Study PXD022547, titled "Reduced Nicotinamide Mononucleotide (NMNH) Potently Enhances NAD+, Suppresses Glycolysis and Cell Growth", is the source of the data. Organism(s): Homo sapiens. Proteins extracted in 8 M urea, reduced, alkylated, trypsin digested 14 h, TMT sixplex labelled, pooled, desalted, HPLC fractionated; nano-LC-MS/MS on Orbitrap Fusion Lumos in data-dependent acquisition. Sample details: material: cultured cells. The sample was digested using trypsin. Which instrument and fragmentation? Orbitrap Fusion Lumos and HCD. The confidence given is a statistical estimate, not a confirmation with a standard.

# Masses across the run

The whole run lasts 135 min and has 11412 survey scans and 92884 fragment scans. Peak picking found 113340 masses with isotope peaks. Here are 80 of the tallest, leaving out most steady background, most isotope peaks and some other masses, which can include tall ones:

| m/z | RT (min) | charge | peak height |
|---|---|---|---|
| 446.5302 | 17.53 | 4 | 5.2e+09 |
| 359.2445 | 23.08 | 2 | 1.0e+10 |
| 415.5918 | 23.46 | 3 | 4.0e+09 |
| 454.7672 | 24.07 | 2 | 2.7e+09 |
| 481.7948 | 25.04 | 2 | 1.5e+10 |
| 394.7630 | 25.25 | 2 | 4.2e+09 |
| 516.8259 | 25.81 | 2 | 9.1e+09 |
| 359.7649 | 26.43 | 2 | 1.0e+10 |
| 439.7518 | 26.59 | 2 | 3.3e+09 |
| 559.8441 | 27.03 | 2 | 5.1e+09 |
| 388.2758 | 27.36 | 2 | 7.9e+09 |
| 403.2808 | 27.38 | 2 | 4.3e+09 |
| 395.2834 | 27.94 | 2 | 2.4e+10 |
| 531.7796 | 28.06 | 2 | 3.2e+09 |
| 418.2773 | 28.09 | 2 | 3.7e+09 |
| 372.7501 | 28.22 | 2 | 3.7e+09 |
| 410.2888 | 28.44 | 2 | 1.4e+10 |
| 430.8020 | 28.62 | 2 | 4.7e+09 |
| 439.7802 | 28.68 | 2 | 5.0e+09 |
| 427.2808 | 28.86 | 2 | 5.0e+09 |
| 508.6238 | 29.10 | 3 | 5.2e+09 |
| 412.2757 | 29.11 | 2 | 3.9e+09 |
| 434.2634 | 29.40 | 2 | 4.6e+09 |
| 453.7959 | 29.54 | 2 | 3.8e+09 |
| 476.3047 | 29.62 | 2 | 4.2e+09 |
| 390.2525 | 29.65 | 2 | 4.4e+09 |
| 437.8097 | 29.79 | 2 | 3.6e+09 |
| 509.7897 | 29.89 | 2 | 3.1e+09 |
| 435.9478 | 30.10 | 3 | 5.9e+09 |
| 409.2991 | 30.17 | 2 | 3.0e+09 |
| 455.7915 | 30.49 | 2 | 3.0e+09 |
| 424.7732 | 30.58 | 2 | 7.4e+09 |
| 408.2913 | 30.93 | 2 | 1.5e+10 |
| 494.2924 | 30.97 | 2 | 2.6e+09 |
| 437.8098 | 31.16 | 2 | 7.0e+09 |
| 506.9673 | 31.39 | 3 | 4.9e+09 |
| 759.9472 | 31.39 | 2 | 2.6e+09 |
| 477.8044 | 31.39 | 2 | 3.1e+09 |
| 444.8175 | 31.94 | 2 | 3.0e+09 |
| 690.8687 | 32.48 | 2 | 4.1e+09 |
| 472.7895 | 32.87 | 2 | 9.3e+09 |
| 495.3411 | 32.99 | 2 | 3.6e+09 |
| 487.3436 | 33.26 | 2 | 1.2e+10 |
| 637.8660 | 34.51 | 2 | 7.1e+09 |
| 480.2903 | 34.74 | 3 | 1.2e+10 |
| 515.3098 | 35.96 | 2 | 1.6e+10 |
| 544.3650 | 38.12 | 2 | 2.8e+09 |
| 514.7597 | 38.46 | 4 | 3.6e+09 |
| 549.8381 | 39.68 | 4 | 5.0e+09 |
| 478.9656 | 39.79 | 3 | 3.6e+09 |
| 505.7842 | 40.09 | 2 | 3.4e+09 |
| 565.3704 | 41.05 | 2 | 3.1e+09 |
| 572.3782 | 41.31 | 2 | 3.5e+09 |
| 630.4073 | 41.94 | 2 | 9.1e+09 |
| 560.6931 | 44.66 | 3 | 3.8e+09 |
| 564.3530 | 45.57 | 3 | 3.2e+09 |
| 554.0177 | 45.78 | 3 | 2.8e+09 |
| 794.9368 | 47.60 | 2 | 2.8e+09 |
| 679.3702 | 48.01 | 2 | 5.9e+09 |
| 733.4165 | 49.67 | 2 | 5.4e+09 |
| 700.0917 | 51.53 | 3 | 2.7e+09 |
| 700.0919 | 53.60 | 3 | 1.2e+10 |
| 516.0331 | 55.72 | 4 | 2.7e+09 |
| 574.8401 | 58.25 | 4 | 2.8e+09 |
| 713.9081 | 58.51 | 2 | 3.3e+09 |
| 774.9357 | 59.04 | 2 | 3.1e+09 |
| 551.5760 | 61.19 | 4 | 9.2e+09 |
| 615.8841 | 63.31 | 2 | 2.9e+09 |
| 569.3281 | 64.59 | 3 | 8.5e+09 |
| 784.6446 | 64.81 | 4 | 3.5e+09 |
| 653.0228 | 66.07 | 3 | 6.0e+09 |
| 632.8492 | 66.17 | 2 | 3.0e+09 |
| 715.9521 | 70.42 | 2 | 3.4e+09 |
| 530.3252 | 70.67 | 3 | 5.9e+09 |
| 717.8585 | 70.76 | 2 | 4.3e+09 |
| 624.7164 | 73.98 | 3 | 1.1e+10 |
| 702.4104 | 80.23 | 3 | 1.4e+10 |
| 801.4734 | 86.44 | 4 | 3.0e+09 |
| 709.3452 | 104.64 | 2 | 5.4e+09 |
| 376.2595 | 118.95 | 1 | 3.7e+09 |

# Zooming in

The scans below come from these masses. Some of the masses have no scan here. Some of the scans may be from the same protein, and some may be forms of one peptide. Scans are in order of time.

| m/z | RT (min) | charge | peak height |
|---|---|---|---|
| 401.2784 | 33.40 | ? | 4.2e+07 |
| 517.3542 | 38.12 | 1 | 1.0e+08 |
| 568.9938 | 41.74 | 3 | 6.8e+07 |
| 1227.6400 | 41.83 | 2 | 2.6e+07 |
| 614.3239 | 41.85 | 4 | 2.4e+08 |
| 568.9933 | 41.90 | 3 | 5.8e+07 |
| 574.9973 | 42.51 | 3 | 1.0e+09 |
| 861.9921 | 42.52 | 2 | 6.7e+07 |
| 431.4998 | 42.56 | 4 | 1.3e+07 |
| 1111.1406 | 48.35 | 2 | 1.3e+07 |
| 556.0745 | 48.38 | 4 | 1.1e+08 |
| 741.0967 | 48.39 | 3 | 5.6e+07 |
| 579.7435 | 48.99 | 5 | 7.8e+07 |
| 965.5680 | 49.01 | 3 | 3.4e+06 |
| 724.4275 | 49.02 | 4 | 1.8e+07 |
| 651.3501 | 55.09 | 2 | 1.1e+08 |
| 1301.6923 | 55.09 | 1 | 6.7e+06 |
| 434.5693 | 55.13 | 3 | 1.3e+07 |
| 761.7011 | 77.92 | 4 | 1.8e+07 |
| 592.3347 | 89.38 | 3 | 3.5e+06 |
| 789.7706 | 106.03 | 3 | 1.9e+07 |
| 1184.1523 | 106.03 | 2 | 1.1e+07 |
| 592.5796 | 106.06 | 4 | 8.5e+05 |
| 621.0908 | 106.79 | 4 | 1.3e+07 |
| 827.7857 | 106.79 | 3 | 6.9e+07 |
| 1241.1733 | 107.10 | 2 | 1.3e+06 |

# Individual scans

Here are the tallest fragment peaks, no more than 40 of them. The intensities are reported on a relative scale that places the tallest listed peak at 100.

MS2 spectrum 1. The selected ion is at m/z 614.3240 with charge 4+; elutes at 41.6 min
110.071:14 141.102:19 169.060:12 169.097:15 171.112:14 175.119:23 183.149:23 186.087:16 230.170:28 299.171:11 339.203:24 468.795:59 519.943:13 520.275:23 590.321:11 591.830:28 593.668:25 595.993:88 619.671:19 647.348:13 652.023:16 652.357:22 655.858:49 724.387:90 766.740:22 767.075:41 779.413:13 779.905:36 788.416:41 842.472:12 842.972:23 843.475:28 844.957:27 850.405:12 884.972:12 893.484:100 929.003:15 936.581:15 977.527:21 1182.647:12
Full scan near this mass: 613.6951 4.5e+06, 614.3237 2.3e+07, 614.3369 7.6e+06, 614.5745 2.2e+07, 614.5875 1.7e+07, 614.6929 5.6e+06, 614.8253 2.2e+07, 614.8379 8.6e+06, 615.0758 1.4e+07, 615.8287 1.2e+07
Peak labels:
m/z 175.119: y(1) +R
m/z 936.581: y(5)
m/z 468.795: y(5)(2+)
m/z 1182.647: y(7) +MD
m/z 591.830: y(7)(2+)
m/z 655.858: y(8)(2+) +Q
m/z 724.387: y(9)(2+) +H
m/z 788.416: y(10)(2+) +Q
m/z 844.957: y(11)(2+) +L
m/z 893.484: y(12)(2+) +P
m/z 595.993: y(12)(3+)
m/z 929.003: y(13)(2+) +A
m/z 619.671: y(13)(3+)
m/z 977.527: y(14)(2+) +P
m/z 652.023: y(14)(3+)
m/z 171.112: b(2) +LG
m/z 299.171: b(3) +Q
m/z 647.348: y(8)-NH3(2+)
m/z 779.413: y(10)-H2O(2+)
m/z 779.905: y(10)-NH3(2+)
m/z 884.972: y(12)-NH3(2+)
m/z 141.102: internal PA-CO
m/z 169.097: internal PA
m/z 186.087: internal GQ
m/z 339.203: internal PLQ
m/z 110.071: Imm-H
m/z 230.170: whole tag
m/z 652.357: y(14)(3+)+i
Best candidate: LGQSDPAPLQHQMDIYQK[TMT6plex]R
Chance of being right: 99%

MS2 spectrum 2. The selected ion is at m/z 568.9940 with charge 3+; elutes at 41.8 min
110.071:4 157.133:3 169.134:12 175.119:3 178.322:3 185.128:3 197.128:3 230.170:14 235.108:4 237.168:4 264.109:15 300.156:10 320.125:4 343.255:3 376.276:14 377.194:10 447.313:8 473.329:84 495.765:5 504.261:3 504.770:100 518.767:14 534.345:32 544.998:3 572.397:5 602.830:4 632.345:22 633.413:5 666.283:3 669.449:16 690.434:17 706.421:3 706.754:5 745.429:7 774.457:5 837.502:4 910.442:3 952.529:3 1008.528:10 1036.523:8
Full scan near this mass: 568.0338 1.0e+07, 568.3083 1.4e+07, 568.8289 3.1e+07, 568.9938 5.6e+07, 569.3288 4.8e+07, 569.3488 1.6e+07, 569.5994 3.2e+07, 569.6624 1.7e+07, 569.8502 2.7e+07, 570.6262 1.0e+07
Peak labels:
m/z 376.276: y(1) +K[TMT6plex]
m/z 473.329: y(2) +P
m/z 237.168: y(2)(2+)
m/z 572.397: y(3) +V
m/z 669.449: y(4) +P
m/z 343.255: b(1) +[TMT6plex]-I
m/z 632.345: b(4) +SSD
m/z 745.429: b(5) +L
m/z 1036.523: b(8) +D[Dehydrated]GH
m/z 518.767: b(8)(2+)
m/z 1008.528: a(8)
m/z 110.071: Imm-H
m/z 230.170: whole tag
Best candidate: [TMT6plex]-ISSDLD[Dehydrated]GHPVPK[TMT6plex]
Chance of being right: 85%

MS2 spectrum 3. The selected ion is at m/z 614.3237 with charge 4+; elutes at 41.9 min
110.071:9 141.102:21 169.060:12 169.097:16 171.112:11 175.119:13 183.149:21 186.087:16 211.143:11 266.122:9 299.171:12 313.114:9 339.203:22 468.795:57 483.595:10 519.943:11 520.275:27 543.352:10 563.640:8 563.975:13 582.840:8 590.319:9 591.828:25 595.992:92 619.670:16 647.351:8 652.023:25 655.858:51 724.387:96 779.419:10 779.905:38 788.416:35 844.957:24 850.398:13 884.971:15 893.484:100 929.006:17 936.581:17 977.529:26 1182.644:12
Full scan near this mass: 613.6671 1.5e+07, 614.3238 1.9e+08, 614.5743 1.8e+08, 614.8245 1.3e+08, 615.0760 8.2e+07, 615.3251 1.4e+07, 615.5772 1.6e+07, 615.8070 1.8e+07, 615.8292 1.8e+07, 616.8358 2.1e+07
The same precursor as scan 1 and at about the same time. Shared peaks include scan 1's y(10)(2+), y(11)(2+), y(12)(2+), y(12)(3+), y(13)(2+), y(13)(3+), y(14)(2+) and y(14)(3+).
Peak labels:
m/z 175.119: y(1) +R
m/z 936.581: y(5)
m/z 468.795: y(5)(2+)
m/z 1182.644: y(7) +MD
m/z 591.828: y(7)(2+)
m/z 655.858: y(8)(2+) +Q
m/z 724.387: y(9)(2+) +H
m/z 788.416: y(10)(2+) +Q
m/z 844.957: y(11)(2+) +L
m/z 563.640: y(11)(3+)
m/z 893.484: y(12)(2+) +P
m/z 595.992: y(12)(3+)
m/z 929.006: y(13)(2+) +A
m/z 619.670: y(13)(3+)
m/z 977.529: y(14)(2+) +P
m/z 652.023: y(14)(3+)
m/z 171.112: b(2) +LG
m/z 299.171: b(3) +Q
m/z 647.351: y(8)-NH3(2+)
m/z 779.905: y(10)-NH3(2+)
m/z 884.971: y(12)-NH3(2+)
m/z 141.102: internal PA-CO
m/z 169.097: internal PA
m/z 183.149: internal PL-CO
m/z 186.087: internal GQ
m/z 211.143: internal PL
m/z 266.122: internal QH
m/z 339.203: internal PLQ
m/z 110.071: Imm-H
m/z 563.975: y(11)(3+)+i
Best candidate: LGQSDPAPLQHQMDIYQK[TMT6plex]R
Chance of being right: 99%

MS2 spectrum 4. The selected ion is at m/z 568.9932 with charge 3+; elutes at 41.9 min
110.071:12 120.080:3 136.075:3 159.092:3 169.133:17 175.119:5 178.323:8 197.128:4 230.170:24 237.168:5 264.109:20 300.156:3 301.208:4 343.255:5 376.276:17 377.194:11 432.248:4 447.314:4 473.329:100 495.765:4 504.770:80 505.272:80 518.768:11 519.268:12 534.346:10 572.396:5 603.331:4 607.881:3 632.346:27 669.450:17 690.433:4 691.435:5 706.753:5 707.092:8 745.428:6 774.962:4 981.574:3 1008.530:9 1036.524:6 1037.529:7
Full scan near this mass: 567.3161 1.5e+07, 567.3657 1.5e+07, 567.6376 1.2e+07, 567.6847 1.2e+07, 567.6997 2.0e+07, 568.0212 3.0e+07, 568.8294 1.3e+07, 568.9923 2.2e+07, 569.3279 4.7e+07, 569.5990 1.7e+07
Same precursor as scan 2 and at about the same time. The peaks in common include scan 2's b(5), b(8), b(8)(2+), y(1), y(2), y(2)(2+), y(3) and y(4).
Peak labels:
m/z 376.276: y(1) +K[TMT6plex]
m/z 473.329: y(2) +P
m/z 237.168: y(2)(2+)
m/z 572.396: y(3) +V
m/z 669.450: y(4) +P
m/z 343.255: b(1) +[TMT6plex]-I
m/z 632.346: b(4) +SSD
m/z 745.428: b(5) +L
m/z 1036.524: b(8) +D[Dehydrated]GH
m/z 518.768: b(8)(2+)
m/z 1008.530: a(8)
m/z 110.071: Imm-H
m/z 230.170: whole tag
m/z 519.268: b(8)(2+)+i
m/z 1037.529: b(8)+i
Best candidate: [TMT6plex]-ISSDLD[Dehydrated]GHPVPK[TMT6plex]
Chance of being right: 85%

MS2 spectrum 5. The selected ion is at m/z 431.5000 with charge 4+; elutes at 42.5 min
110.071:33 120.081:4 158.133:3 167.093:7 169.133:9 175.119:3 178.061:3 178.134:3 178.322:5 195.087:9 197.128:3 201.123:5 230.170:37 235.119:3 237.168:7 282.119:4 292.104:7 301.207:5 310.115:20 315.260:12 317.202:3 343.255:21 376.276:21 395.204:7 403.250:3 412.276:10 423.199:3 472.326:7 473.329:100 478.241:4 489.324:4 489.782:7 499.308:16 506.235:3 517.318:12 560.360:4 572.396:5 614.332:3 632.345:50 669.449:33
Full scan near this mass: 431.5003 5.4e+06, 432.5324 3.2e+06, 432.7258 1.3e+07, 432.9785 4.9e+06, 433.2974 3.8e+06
Against scan 2, this peptide measures about 18.01 Da heavier. Shared peaks include scan 2's b(1), b(4), y(1), y(2), y(2)(2+), y(3) and y(4).
Peak labels:
m/z 376.276: y(1) +K[TMT6plex]
m/z 473.329: y(2) +P
m/z 237.168: y(2)(2+)
m/z 572.396: y(3) +V
m/z 669.449: y(4) +P
m/z 489.782: y(7)(2+) +DGH
m/z 343.255: b(1) +[TMT6plex]-I
m/z 517.318: b(3) +SS
m/z 632.345: b(4) +D
m/z 412.276: b(2)-H2O
m/z 499.308: b(3)-H2O
m/z 614.332: b(4)-H2O
m/z 315.260: a(1)
m/z 489.324: a(3)
m/z 167.093: internal GH-CO
m/z 169.133: internal PV-CO
m/z 195.087: internal GH
m/z 197.128: internal PV
m/z 235.119: internal HP
m/z 310.115: internal DGH
m/z 423.199: internal LDGH
m/z 110.071: Imm-H
m/z 230.170: whole tag
Best candidate: [TMT6plex]-ISSDLDGHPVPK[TMT6plex]
Chance of being right: 99%

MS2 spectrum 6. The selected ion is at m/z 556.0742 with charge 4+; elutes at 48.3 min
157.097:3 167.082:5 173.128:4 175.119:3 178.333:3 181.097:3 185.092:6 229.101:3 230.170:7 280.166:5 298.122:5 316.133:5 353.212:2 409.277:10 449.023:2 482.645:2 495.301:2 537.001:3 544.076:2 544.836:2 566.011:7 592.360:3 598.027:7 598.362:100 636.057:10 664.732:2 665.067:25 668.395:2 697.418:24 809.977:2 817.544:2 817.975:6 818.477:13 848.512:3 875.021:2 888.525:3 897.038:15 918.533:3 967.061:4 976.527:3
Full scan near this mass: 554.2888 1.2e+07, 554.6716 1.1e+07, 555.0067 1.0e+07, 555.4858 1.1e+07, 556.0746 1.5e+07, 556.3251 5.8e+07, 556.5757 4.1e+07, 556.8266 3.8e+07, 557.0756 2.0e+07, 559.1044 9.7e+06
Peak labels:
m/z 175.119: y(1) +R
m/z 817.544: y(5)
m/z 409.277: y(5)(2+)
m/z 495.301: y(7)(2+) +GD
m/z 544.836: y(8)(2+) +V
m/z 482.645: y(9)(3+) +K[TMT6plex]
m/z 537.001: y(10)(3+) +Y
m/z 848.512: y(11)(2+) +S
m/z 566.011: y(11)(3+)
m/z 897.038: y(12)(2+) +P
m/z 598.362: y(12)(3+)
m/z 636.057: y(13)(3+) +L
m/z 665.067: y(14)(3+) +S
m/z 697.418: y(15)(3+) +P
m/z 229.101: b(2) +MP
m/z 316.133: b(3) +S
m/z 888.525: y(12)-NH3(2+)
m/z 298.122: b(3)-H2O
m/z 157.097: internal VG
m/z 167.082: internal PS-H2O
m/z 185.092: internal PS
m/z 230.170: whole tag
Best candidate: MPSLPSYK[TMT6plex]VGDK[TMT6plex]IATR
Chance of being right: 99%

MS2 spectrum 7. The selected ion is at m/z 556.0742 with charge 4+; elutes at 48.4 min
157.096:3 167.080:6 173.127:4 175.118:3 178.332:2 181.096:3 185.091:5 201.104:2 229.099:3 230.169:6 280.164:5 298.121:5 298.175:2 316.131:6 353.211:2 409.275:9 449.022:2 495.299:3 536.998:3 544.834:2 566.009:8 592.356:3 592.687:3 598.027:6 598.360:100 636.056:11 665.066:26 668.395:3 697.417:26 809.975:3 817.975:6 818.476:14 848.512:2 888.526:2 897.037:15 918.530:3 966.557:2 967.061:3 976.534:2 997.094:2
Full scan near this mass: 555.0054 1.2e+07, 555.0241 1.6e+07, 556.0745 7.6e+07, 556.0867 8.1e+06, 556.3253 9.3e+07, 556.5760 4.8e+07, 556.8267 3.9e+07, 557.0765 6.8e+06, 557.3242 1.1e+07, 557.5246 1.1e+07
Same precursor as scan 6 and at about the same time. The peaks in common include scan 6's y(10)(3+), y(11)(2+), y(11)(3+), y(12)(2+), y(12)(3+), y(13)(3+), y(14)(3+) and y(15)(3+).
Peak labels:
m/z 175.118: y(1) +R
m/z 409.275: y(5)(2+)
m/z 495.299: y(7)(2+) +GD
m/z 544.834: y(8)(2+) +V
m/z 536.998: y(10)(3+) +YK[TMT6plex]
m/z 848.512: y(11)(2+) +S
m/z 566.009: y(11)(3+)
m/z 897.037: y(12)(2+) +P
m/z 598.360: y(12)(3+)
m/z 636.056: y(13)(3+) +L
m/z 997.094: y(14)(2+) +S
m/z 665.066: y(14)(3+)
m/z 697.417: y(15)(3+) +P
m/z 229.099: b(2) +MP
m/z 316.131: b(3) +S
m/z 888.526: y(12)-NH3(2+)
m/z 298.121: b(3)-H2O
m/z 201.104: a(2)
m/z 157.096: internal VG
m/z 167.080: internal PS-H2O
m/z 185.091: internal PS
m/z 280.164: internal PSL-H2O
m/z 298.175: internal PSL
m/z 230.169: whole tag
Best candidate: MPSLPSYK[TMT6plex]VGDK[TMT6plex]IATR
Chance of being right: 99%

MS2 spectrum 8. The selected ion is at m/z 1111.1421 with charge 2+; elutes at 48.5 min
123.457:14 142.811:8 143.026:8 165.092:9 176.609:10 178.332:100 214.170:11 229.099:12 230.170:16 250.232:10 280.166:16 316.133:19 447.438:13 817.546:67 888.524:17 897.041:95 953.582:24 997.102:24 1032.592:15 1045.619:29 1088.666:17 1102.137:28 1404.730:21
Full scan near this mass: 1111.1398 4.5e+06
The same neutral mass as scan 6, in a different charge state and at about the same time. Shared peaks include scan 6's b(2), b(3), y(5) and y(12)(2+).
Peak labels:
m/z 817.546: y(5)
m/z 1088.666: y(8) +VGD
m/z 897.041: y(12)(2+)
m/z 953.582: y(13)(2+) +L
m/z 997.102: y(14)(2+) +S
m/z 1045.619: y(15)(2+) +P
m/z 229.099: b(2) +MP
m/z 316.133: b(3) +S
m/z 1404.730: b(11)
m/z 888.524: y(12)-NH3(2+)
m/z 1102.137: parent-H2O(2+)
m/z 230.170: whole tag
Best candidate: MPSLPSYK[TMT6plex]VGDK[TMT6plex]IATR
Chance of being right: 90%

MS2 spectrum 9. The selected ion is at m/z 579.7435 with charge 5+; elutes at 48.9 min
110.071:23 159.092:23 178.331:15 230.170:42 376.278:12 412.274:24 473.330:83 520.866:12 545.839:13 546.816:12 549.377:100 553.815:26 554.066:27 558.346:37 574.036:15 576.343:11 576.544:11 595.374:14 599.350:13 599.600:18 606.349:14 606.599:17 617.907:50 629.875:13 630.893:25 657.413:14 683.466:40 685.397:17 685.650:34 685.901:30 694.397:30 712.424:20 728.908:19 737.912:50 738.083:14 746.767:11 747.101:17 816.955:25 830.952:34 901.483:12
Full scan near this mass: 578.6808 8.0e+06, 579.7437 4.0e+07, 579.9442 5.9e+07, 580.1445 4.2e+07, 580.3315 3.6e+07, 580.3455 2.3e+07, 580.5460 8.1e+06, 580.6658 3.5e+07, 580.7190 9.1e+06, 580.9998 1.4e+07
Peak labels:
m/z 376.278: y(1) +K[TMT6plex]
m/z 473.330: y(2) +P
m/z 683.466: y(4) +PL
m/z 520.866: y(5)(2+) +K[TMT6plex]
m/z 549.377: y(6)(2+) +G
m/z 617.907: y(7)(2+) +H
m/z 412.274: y(7)(3+)
m/z 746.767: y(13)(3+)
m/z 558.346: b(4)
m/z 657.413: b(5) +V
m/z 901.483: b(7) +ED
m/z 629.875: b(8)(2+) +K[TMT6plex]
m/z 694.397: b(9)(2+) +E
m/z 737.912: b(10)(2+) +S
m/z 830.952: b(11)(2+) +W
m/z 738.083: b(14)(3+) +HGK[TMT6plex]
m/z 685.397: b(9)-H2O(2+)
m/z 728.908: b(10)-H2O(2+)
m/z 576.343: parent-NH3(5+)
m/z 110.071: Imm-H
m/z 159.092: Imm-W
m/z 230.170: whole tag
m/z 576.544: parent-NH3(5+)+i
m/z 747.101: y(13)(3+)+i
Best candidate: [TMT6plex]-GITGVEDK[TMT6plex]ESWHGK[TMT6plex]PLPK[TMT6plex]
Chance of being right: 99%

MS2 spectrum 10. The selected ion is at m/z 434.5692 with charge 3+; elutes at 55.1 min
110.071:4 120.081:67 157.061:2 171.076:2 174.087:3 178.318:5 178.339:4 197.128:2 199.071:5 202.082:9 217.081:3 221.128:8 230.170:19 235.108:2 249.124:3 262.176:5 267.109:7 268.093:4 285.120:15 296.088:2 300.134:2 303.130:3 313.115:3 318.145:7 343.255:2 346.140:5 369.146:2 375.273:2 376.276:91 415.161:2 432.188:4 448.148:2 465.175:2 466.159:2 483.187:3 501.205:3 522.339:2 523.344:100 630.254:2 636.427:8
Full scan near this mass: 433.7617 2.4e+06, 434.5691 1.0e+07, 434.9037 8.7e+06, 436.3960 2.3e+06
Peak labels:
m/z 376.276: y(1) +K[TMT6plex]
m/z 523.344: y(2) +F
m/z 262.176: y(2)(2+)
m/z 636.427: y(3) +I
m/z 202.082: b(2) +NS
m/z 303.130: b(3) +T
m/z 285.120: b(3)-H2O
m/z 432.188: b(4)-H2O
m/z 174.087: a(2)
m/z 199.071: internal SE-H2O
m/z 217.081: internal SE
m/z 221.128: internal TF-CO
m/z 235.108: internal FS
m/z 249.124: internal TF
m/z 120.081: Imm-F
m/z 230.170: whole tag
Best candidate: NSTFSEIFK[TMT6plex]
Chance of being right: 98%

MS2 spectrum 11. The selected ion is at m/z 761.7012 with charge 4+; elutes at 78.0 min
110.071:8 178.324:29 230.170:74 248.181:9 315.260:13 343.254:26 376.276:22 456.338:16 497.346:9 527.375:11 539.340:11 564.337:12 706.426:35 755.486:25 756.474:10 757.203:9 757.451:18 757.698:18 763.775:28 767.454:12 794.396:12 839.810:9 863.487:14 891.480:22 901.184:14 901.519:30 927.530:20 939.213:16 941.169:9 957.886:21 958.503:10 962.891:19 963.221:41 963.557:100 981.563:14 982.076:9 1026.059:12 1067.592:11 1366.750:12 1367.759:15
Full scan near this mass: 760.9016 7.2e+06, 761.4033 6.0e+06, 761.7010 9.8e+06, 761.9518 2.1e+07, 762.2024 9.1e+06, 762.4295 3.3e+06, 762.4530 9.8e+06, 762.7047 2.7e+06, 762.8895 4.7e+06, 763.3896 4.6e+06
Peak labels:
m/z 376.276: y(1) +K[TMT6plex]
m/z 497.346: y(4)(2+) +IFK[TMT6plex]
m/z 706.426: y(12)(3+)
m/z 763.775: y(14)(3+) +GD
m/z 839.810: y(16)(3+) +LD
m/z 863.487: y(17)(3+) +A
m/z 901.184: y(18)(3+) +I
m/z 343.254: b(1) +[TMT6plex]-I
m/z 456.338: b(2) +I
m/z 527.375: b(3) +A
m/z 755.486: b(5) +LD
m/z 927.530: b(7) +GD
m/z 1026.059: b(15)(2+)
m/z 315.260: a(1)
m/z 757.203: parent-H2O(4+)
m/z 757.451: parent-NH3(4+)
m/z 230.170: whole tag
m/z 757.698: parent-NH3(4+)+i
m/z 901.519: y(18)(3+)+i
Best candidate: [TMT6plex]-IIALDGDTK[TMT6plex]NSTFSEIFK[TMT6plex]K[TMT6plex]
Chance of being right: 90%

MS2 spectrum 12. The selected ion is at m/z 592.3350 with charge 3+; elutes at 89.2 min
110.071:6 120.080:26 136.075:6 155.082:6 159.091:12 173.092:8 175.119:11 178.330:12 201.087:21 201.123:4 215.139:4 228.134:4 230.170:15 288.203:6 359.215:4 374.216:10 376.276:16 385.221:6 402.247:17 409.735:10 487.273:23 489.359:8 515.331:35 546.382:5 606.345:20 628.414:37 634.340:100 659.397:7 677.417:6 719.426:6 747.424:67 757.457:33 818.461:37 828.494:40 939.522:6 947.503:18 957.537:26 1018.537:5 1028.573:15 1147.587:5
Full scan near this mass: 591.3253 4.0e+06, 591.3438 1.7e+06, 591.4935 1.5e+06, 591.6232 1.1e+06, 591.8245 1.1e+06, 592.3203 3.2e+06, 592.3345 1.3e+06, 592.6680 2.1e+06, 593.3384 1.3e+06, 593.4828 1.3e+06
Peak labels:
m/z 175.119: y(1) +R
m/z 288.203: y(2) +L
m/z 402.247: y(3) +N
m/z 515.331: y(4) +L
m/z 628.414: y(5) +L
m/z 757.457: y(6) +E
m/z 828.494: y(7) +A
m/z 957.537: y(8) +E
m/z 1028.573: y(9) +A
m/z 359.215: b(1) +[TMT6plex]-E
m/z 487.273: b(3) +AG
m/z 634.340: b(4) +F
m/z 747.424: b(5) +L
m/z 818.461: b(6) +A
m/z 947.503: b(7) +E
m/z 1018.537: b(8) +A
m/z 1147.587: b(9) +E
m/z 385.221: y(3)-NH3
m/z 939.522: y(8)-H2O
m/z 606.345: a(4)
m/z 719.426: a(5)
m/z 173.092: internal AE-CO
m/z 201.087: internal AE
m/z 228.134: internal LN
m/z 120.080: Imm-F
m/z 230.170: whole tag
Best candidate: [TMT6plex]-EAGFLAEAELLNLR
Chance of being right: 99%

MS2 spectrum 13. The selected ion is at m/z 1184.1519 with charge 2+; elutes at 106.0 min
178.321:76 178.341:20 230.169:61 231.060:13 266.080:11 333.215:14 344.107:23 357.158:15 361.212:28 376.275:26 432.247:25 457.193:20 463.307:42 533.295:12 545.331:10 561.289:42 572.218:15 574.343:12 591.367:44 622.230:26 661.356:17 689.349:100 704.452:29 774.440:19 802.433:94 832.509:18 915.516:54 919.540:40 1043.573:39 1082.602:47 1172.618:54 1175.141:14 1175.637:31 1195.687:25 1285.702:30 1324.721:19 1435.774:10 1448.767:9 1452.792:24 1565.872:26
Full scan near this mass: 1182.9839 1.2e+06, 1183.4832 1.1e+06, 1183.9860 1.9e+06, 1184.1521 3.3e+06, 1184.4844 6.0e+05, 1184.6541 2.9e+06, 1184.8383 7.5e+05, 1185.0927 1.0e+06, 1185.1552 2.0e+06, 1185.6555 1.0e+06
Peak labels:
m/z 376.275: y(1) +K[TMT6plex]
m/z 463.307: y(2) +S
m/z 591.367: y(3) +Q
m/z 704.452: y(4) +I
m/z 832.509: y(5) +Q
m/z 919.540: y(6) +S
m/z 1082.602: y(7) +Y
m/z 1195.687: y(8) +I
m/z 1324.721: y(9) +E
m/z 1452.792: y(10) +Q
m/z 1565.872: y(11) +I
m/z 361.212: b(1) +[TMT6plex]-M
m/z 432.247: b(2) +A
m/z 561.289: b(3) +E
m/z 689.349: b(4) +Q
m/z 802.433: b(5) +I
m/z 915.516: b(6) +I
m/z 1043.573: b(7) +Q
m/z 1172.618: b(8) +E
m/z 1285.702: b(9) +I
m/z 1448.767: b(10) +Y
m/z 574.343: y(3)-NH3
m/z 1435.774: y(10)-NH3
m/z 774.440: y(11)-H2O(2+)
m/z 333.215: a(1)
m/z 533.295: a(3)
m/z 661.356: a(4)
m/z 1175.141: parent-H2O(2+)
m/z 1175.637: parent-NH3(2+)
m/z 230.169: whole tag
Best candidate: [TMT6plex]-MAEQIIQEIYSQIQSK[TMT6plex]
Chance of being right: 99%

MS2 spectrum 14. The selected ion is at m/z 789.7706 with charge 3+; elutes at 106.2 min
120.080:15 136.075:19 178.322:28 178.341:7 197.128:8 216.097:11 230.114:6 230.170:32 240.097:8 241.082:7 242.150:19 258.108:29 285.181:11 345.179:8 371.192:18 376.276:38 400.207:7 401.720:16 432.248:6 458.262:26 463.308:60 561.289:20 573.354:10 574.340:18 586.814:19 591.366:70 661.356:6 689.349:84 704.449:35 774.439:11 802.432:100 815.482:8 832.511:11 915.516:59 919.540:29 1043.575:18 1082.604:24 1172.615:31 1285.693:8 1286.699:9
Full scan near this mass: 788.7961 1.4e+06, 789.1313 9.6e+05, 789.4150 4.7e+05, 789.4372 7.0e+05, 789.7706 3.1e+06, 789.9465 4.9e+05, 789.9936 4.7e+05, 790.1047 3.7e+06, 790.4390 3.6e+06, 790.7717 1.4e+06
The same neutral mass as scan 13, in a different charge state and at about the same time. Recurring here: that scan's b(9), y(1), y(2), y(3), y(4), y(5), y(6) and y(7).
Peak labels:
m/z 376.276: y(1) +K[TMT6plex]
m/z 463.308: y(2) +S
m/z 591.366: y(3) +Q
m/z 704.449: y(4) +I
m/z 832.511: y(5) +Q
m/z 919.540: y(6) +S
m/z 1082.604: y(7) +Y
m/z 432.248: b(2) +[TMT6plex]-MA
m/z 561.289: b(3) +E
m/z 689.349: b(4) +Q
m/z 802.432: b(5) +I
m/z 915.516: b(6) +I
m/z 1043.575: b(7) +Q
m/z 1172.615: b(8) +E
m/z 1285.693: b(9) +I
m/z 573.354: y(3)-H2O
m/z 574.340: y(3)-NH3
m/z 815.482: y(5)-NH3
m/z 774.439: y(11)-H2O(2+)
m/z 661.356: a(4)
m/z 216.097: internal SQ
m/z 230.114: internal EQ-CO
m/z 240.097: internal EQ-H2O
m/z 242.150: internal QI
m/z 258.108: internal EQ
m/z 371.192: internal EQI
m/z 136.075: Imm-Y
m/z 230.170: whole tag
m/z 1286.699: b(9)+i
Best candidate: [TMT6plex]-MAEQIIQEIYSQIQSK[TMT6plex]
Chance of being right: 99%

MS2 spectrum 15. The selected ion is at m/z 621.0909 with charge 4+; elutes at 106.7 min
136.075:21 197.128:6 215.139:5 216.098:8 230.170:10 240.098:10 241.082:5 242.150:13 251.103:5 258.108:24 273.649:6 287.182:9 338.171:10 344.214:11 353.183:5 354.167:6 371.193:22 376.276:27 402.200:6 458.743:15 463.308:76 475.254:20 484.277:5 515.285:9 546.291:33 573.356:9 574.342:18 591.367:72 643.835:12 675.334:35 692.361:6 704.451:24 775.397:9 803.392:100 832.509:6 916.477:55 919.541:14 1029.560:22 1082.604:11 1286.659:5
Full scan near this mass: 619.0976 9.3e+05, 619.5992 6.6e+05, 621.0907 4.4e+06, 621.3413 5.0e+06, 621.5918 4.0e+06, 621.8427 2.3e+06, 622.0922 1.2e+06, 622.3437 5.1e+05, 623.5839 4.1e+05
Compared with scan 14, the neutral mass is about 114.04 Da heavier. The peaks in common include scan 14's y(1), y(2), y(3), y(4), y(5), y(6) and y(7). Moved by the same mass: that scan's b(2) to 546.291 (b(3) here), b(3) to 675.334 (b(4) here), b(4) to 803.392 (b(5) here), b(5) to 916.477 (b(6) here), b(6) to 1029.560 (b(7) here).
Peak labels:
m/z 376.276: y(1) +K[TMT6plex]
m/z 463.308: y(2) +S
m/z 591.367: y(3) +Q
m/z 704.451: y(4) +I
m/z 832.509: y(5) +Q
m/z 919.541: y(6) +S
m/z 1082.604: y(7) +Y
m/z 344.214: b(1) +[TMT6plex]-N
m/z 475.254: b(2) +M
m/z 546.291: b(3) +A
m/z 675.334: b(4) +E
m/z 803.392: b(5) +Q
m/z 916.477: b(6) +I
m/z 1029.560: b(7) +I
m/z 1286.659: b(9) +QE
m/z 573.356: y(3)-H2O
m/z 574.342: y(3)-NH3
m/z 287.182: y(3)-H2O(2+)
m/z 775.397: a(5)
m/z 216.098: internal SQ
m/z 240.098: internal EQ-H2O
m/z 242.150: internal QI
m/z 251.103: internal YS
m/z 258.108: internal EQ
m/z 353.183: internal EQI-H2O
m/z 371.193: internal EQI
m/z 484.277: internal EQII
m/z 136.075: Imm-Y
m/z 230.170: whole tag
Best candidate: [TMT6plex]-NMAEQIIQEIYSQIQSK[TMT6plex]
Chance of being right: 99%

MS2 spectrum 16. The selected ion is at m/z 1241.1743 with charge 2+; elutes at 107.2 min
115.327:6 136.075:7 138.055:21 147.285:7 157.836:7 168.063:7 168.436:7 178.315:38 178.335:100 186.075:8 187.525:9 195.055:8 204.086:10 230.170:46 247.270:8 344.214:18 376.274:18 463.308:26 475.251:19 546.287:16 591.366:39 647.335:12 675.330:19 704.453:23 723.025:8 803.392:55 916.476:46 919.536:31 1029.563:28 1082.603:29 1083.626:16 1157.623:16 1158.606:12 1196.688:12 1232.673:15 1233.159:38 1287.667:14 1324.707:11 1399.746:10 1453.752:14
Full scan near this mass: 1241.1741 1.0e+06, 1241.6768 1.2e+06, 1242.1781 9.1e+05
The same neutral mass as scan 15, in a different charge state and at about the same time. Shared peaks include scan 15's b(6), b(7), y(1), y(2), y(3), y(4), y(6) and y(7).
Peak labels:
m/z 376.274: y(1) +K[TMT6plex]
m/z 463.308: y(2) +S
m/z 591.366: y(3) +Q
m/z 704.453: y(4) +I
m/z 919.536: y(6) +SQ
m/z 1082.603: y(7) +Y
m/z 1324.707: y(9) +EI
m/z 344.214: b(1) +[TMT6plex]-N
m/z 475.251: b(2) +M
m/z 546.287: b(3) +A
m/z 675.330: b(4) +E
m/z 803.392: b(5) +Q
m/z 916.476: b(6) +I
m/z 1029.563: b(7) +I
m/z 1157.623: b(8) +Q
m/z 1399.746: b(10) +EI
m/z 647.335: a(4)
m/z 1232.673: parent-NH3(2+)
m/z 136.075: Imm-Y
m/z 230.170: whole tag
Best candidate: [TMT6plex]-NMAEQIIQEIYSQIQSK[TMT6plex]
Chance of being right: 99%

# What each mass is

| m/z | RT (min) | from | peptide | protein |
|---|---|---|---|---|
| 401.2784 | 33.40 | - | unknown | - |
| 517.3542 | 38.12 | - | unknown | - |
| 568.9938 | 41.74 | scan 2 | [TMT6plex]-ISSDLD[Dehydrated]GHPVPK[TMT6plex] | TKT |
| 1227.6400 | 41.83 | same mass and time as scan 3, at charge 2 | LGQSDPAPLQHQMDIYQK[TMT6plex]R | TKT |
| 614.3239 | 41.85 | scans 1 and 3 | LGQSDPAPLQHQMDIYQK[TMT6plex]R | TKT |
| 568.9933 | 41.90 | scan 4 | [TMT6plex]-ISSDLD[Dehydrated]GHPVPK[TMT6plex] | TKT |
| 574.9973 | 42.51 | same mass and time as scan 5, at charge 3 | [TMT6plex]-ISSDLDGHPVPK[TMT6plex] | TKT |
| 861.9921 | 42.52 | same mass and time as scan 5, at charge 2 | [TMT6plex]-ISSDLDGHPVPK[TMT6plex] | TKT |
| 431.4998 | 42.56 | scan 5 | [TMT6plex]-ISSDLDGHPVPK[TMT6plex] | TKT |
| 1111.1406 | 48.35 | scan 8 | MPSLPSYK[TMT6plex]VGDK[TMT6plex]IATR | TKT |
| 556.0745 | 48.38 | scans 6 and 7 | MPSLPSYK[TMT6plex]VGDK[TMT6plex]IATR | TKT |
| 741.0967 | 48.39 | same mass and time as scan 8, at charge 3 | MPSLPSYK[TMT6plex]VGDK[TMT6plex]IATR | TKT |
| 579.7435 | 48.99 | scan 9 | [TMT6plex]-GITGVEDK[TMT6plex]ESWHGK[TMT6plex]PLPK[TMT6plex] | TKT |
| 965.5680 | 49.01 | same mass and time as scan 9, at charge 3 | [TMT6plex]-GITGVEDK[TMT6plex]ESWHGK[TMT6plex]PLPK[TMT6plex] | TKT |
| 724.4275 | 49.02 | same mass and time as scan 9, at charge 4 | [TMT6plex]-GITGVEDK[TMT6plex]ESWHGK[TMT6plex]PLPK[TMT6plex] | TKT |
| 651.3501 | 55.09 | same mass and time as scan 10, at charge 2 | NSTFSEIFK[TMT6plex] | TKT |
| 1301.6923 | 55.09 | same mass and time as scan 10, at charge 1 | NSTFSEIFK[TMT6plex] | TKT |
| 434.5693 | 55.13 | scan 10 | NSTFSEIFK[TMT6plex] | TKT |
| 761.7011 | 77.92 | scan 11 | [TMT6plex]-IIALDGDTK[TMT6plex]NSTFSEIFK[TMT6plex]K[TMT6plex] | TKT |
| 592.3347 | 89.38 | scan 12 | [TMT6plex]-EAGFLAEAELLNLR | TKT |
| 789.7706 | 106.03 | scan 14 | [TMT6plex]-MAEQIIQEIYSQIQSK[TMT6plex] | TKT |
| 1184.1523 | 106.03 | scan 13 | [TMT6plex]-MAEQIIQEIYSQIQSK[TMT6plex] | TKT |
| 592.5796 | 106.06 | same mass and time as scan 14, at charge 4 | [TMT6plex]-MAEQIIQEIYSQIQSK[TMT6plex] | TKT |
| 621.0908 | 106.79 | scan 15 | [TMT6plex]-NMAEQIIQEIYSQIQSK[TMT6plex] | TKT |
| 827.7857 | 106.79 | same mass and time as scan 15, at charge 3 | [TMT6plex]-NMAEQIIQEIYSQIQSK[TMT6plex] | TKT |
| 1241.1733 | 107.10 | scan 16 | [TMT6plex]-NMAEQIIQEIYSQIQSK[TMT6plex] | TKT |

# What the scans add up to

- Scans 1, 2, 3, 4, 5, 6, 7, 8, 9, 10, 11, 12, 13, 14, 15 and 16: 9 peptides of Transketolase (TKT, P29401). These scans cover residues 88-101, 103-114, 187-205, 247-281, 303-318 and 335-353 of its 623 residues.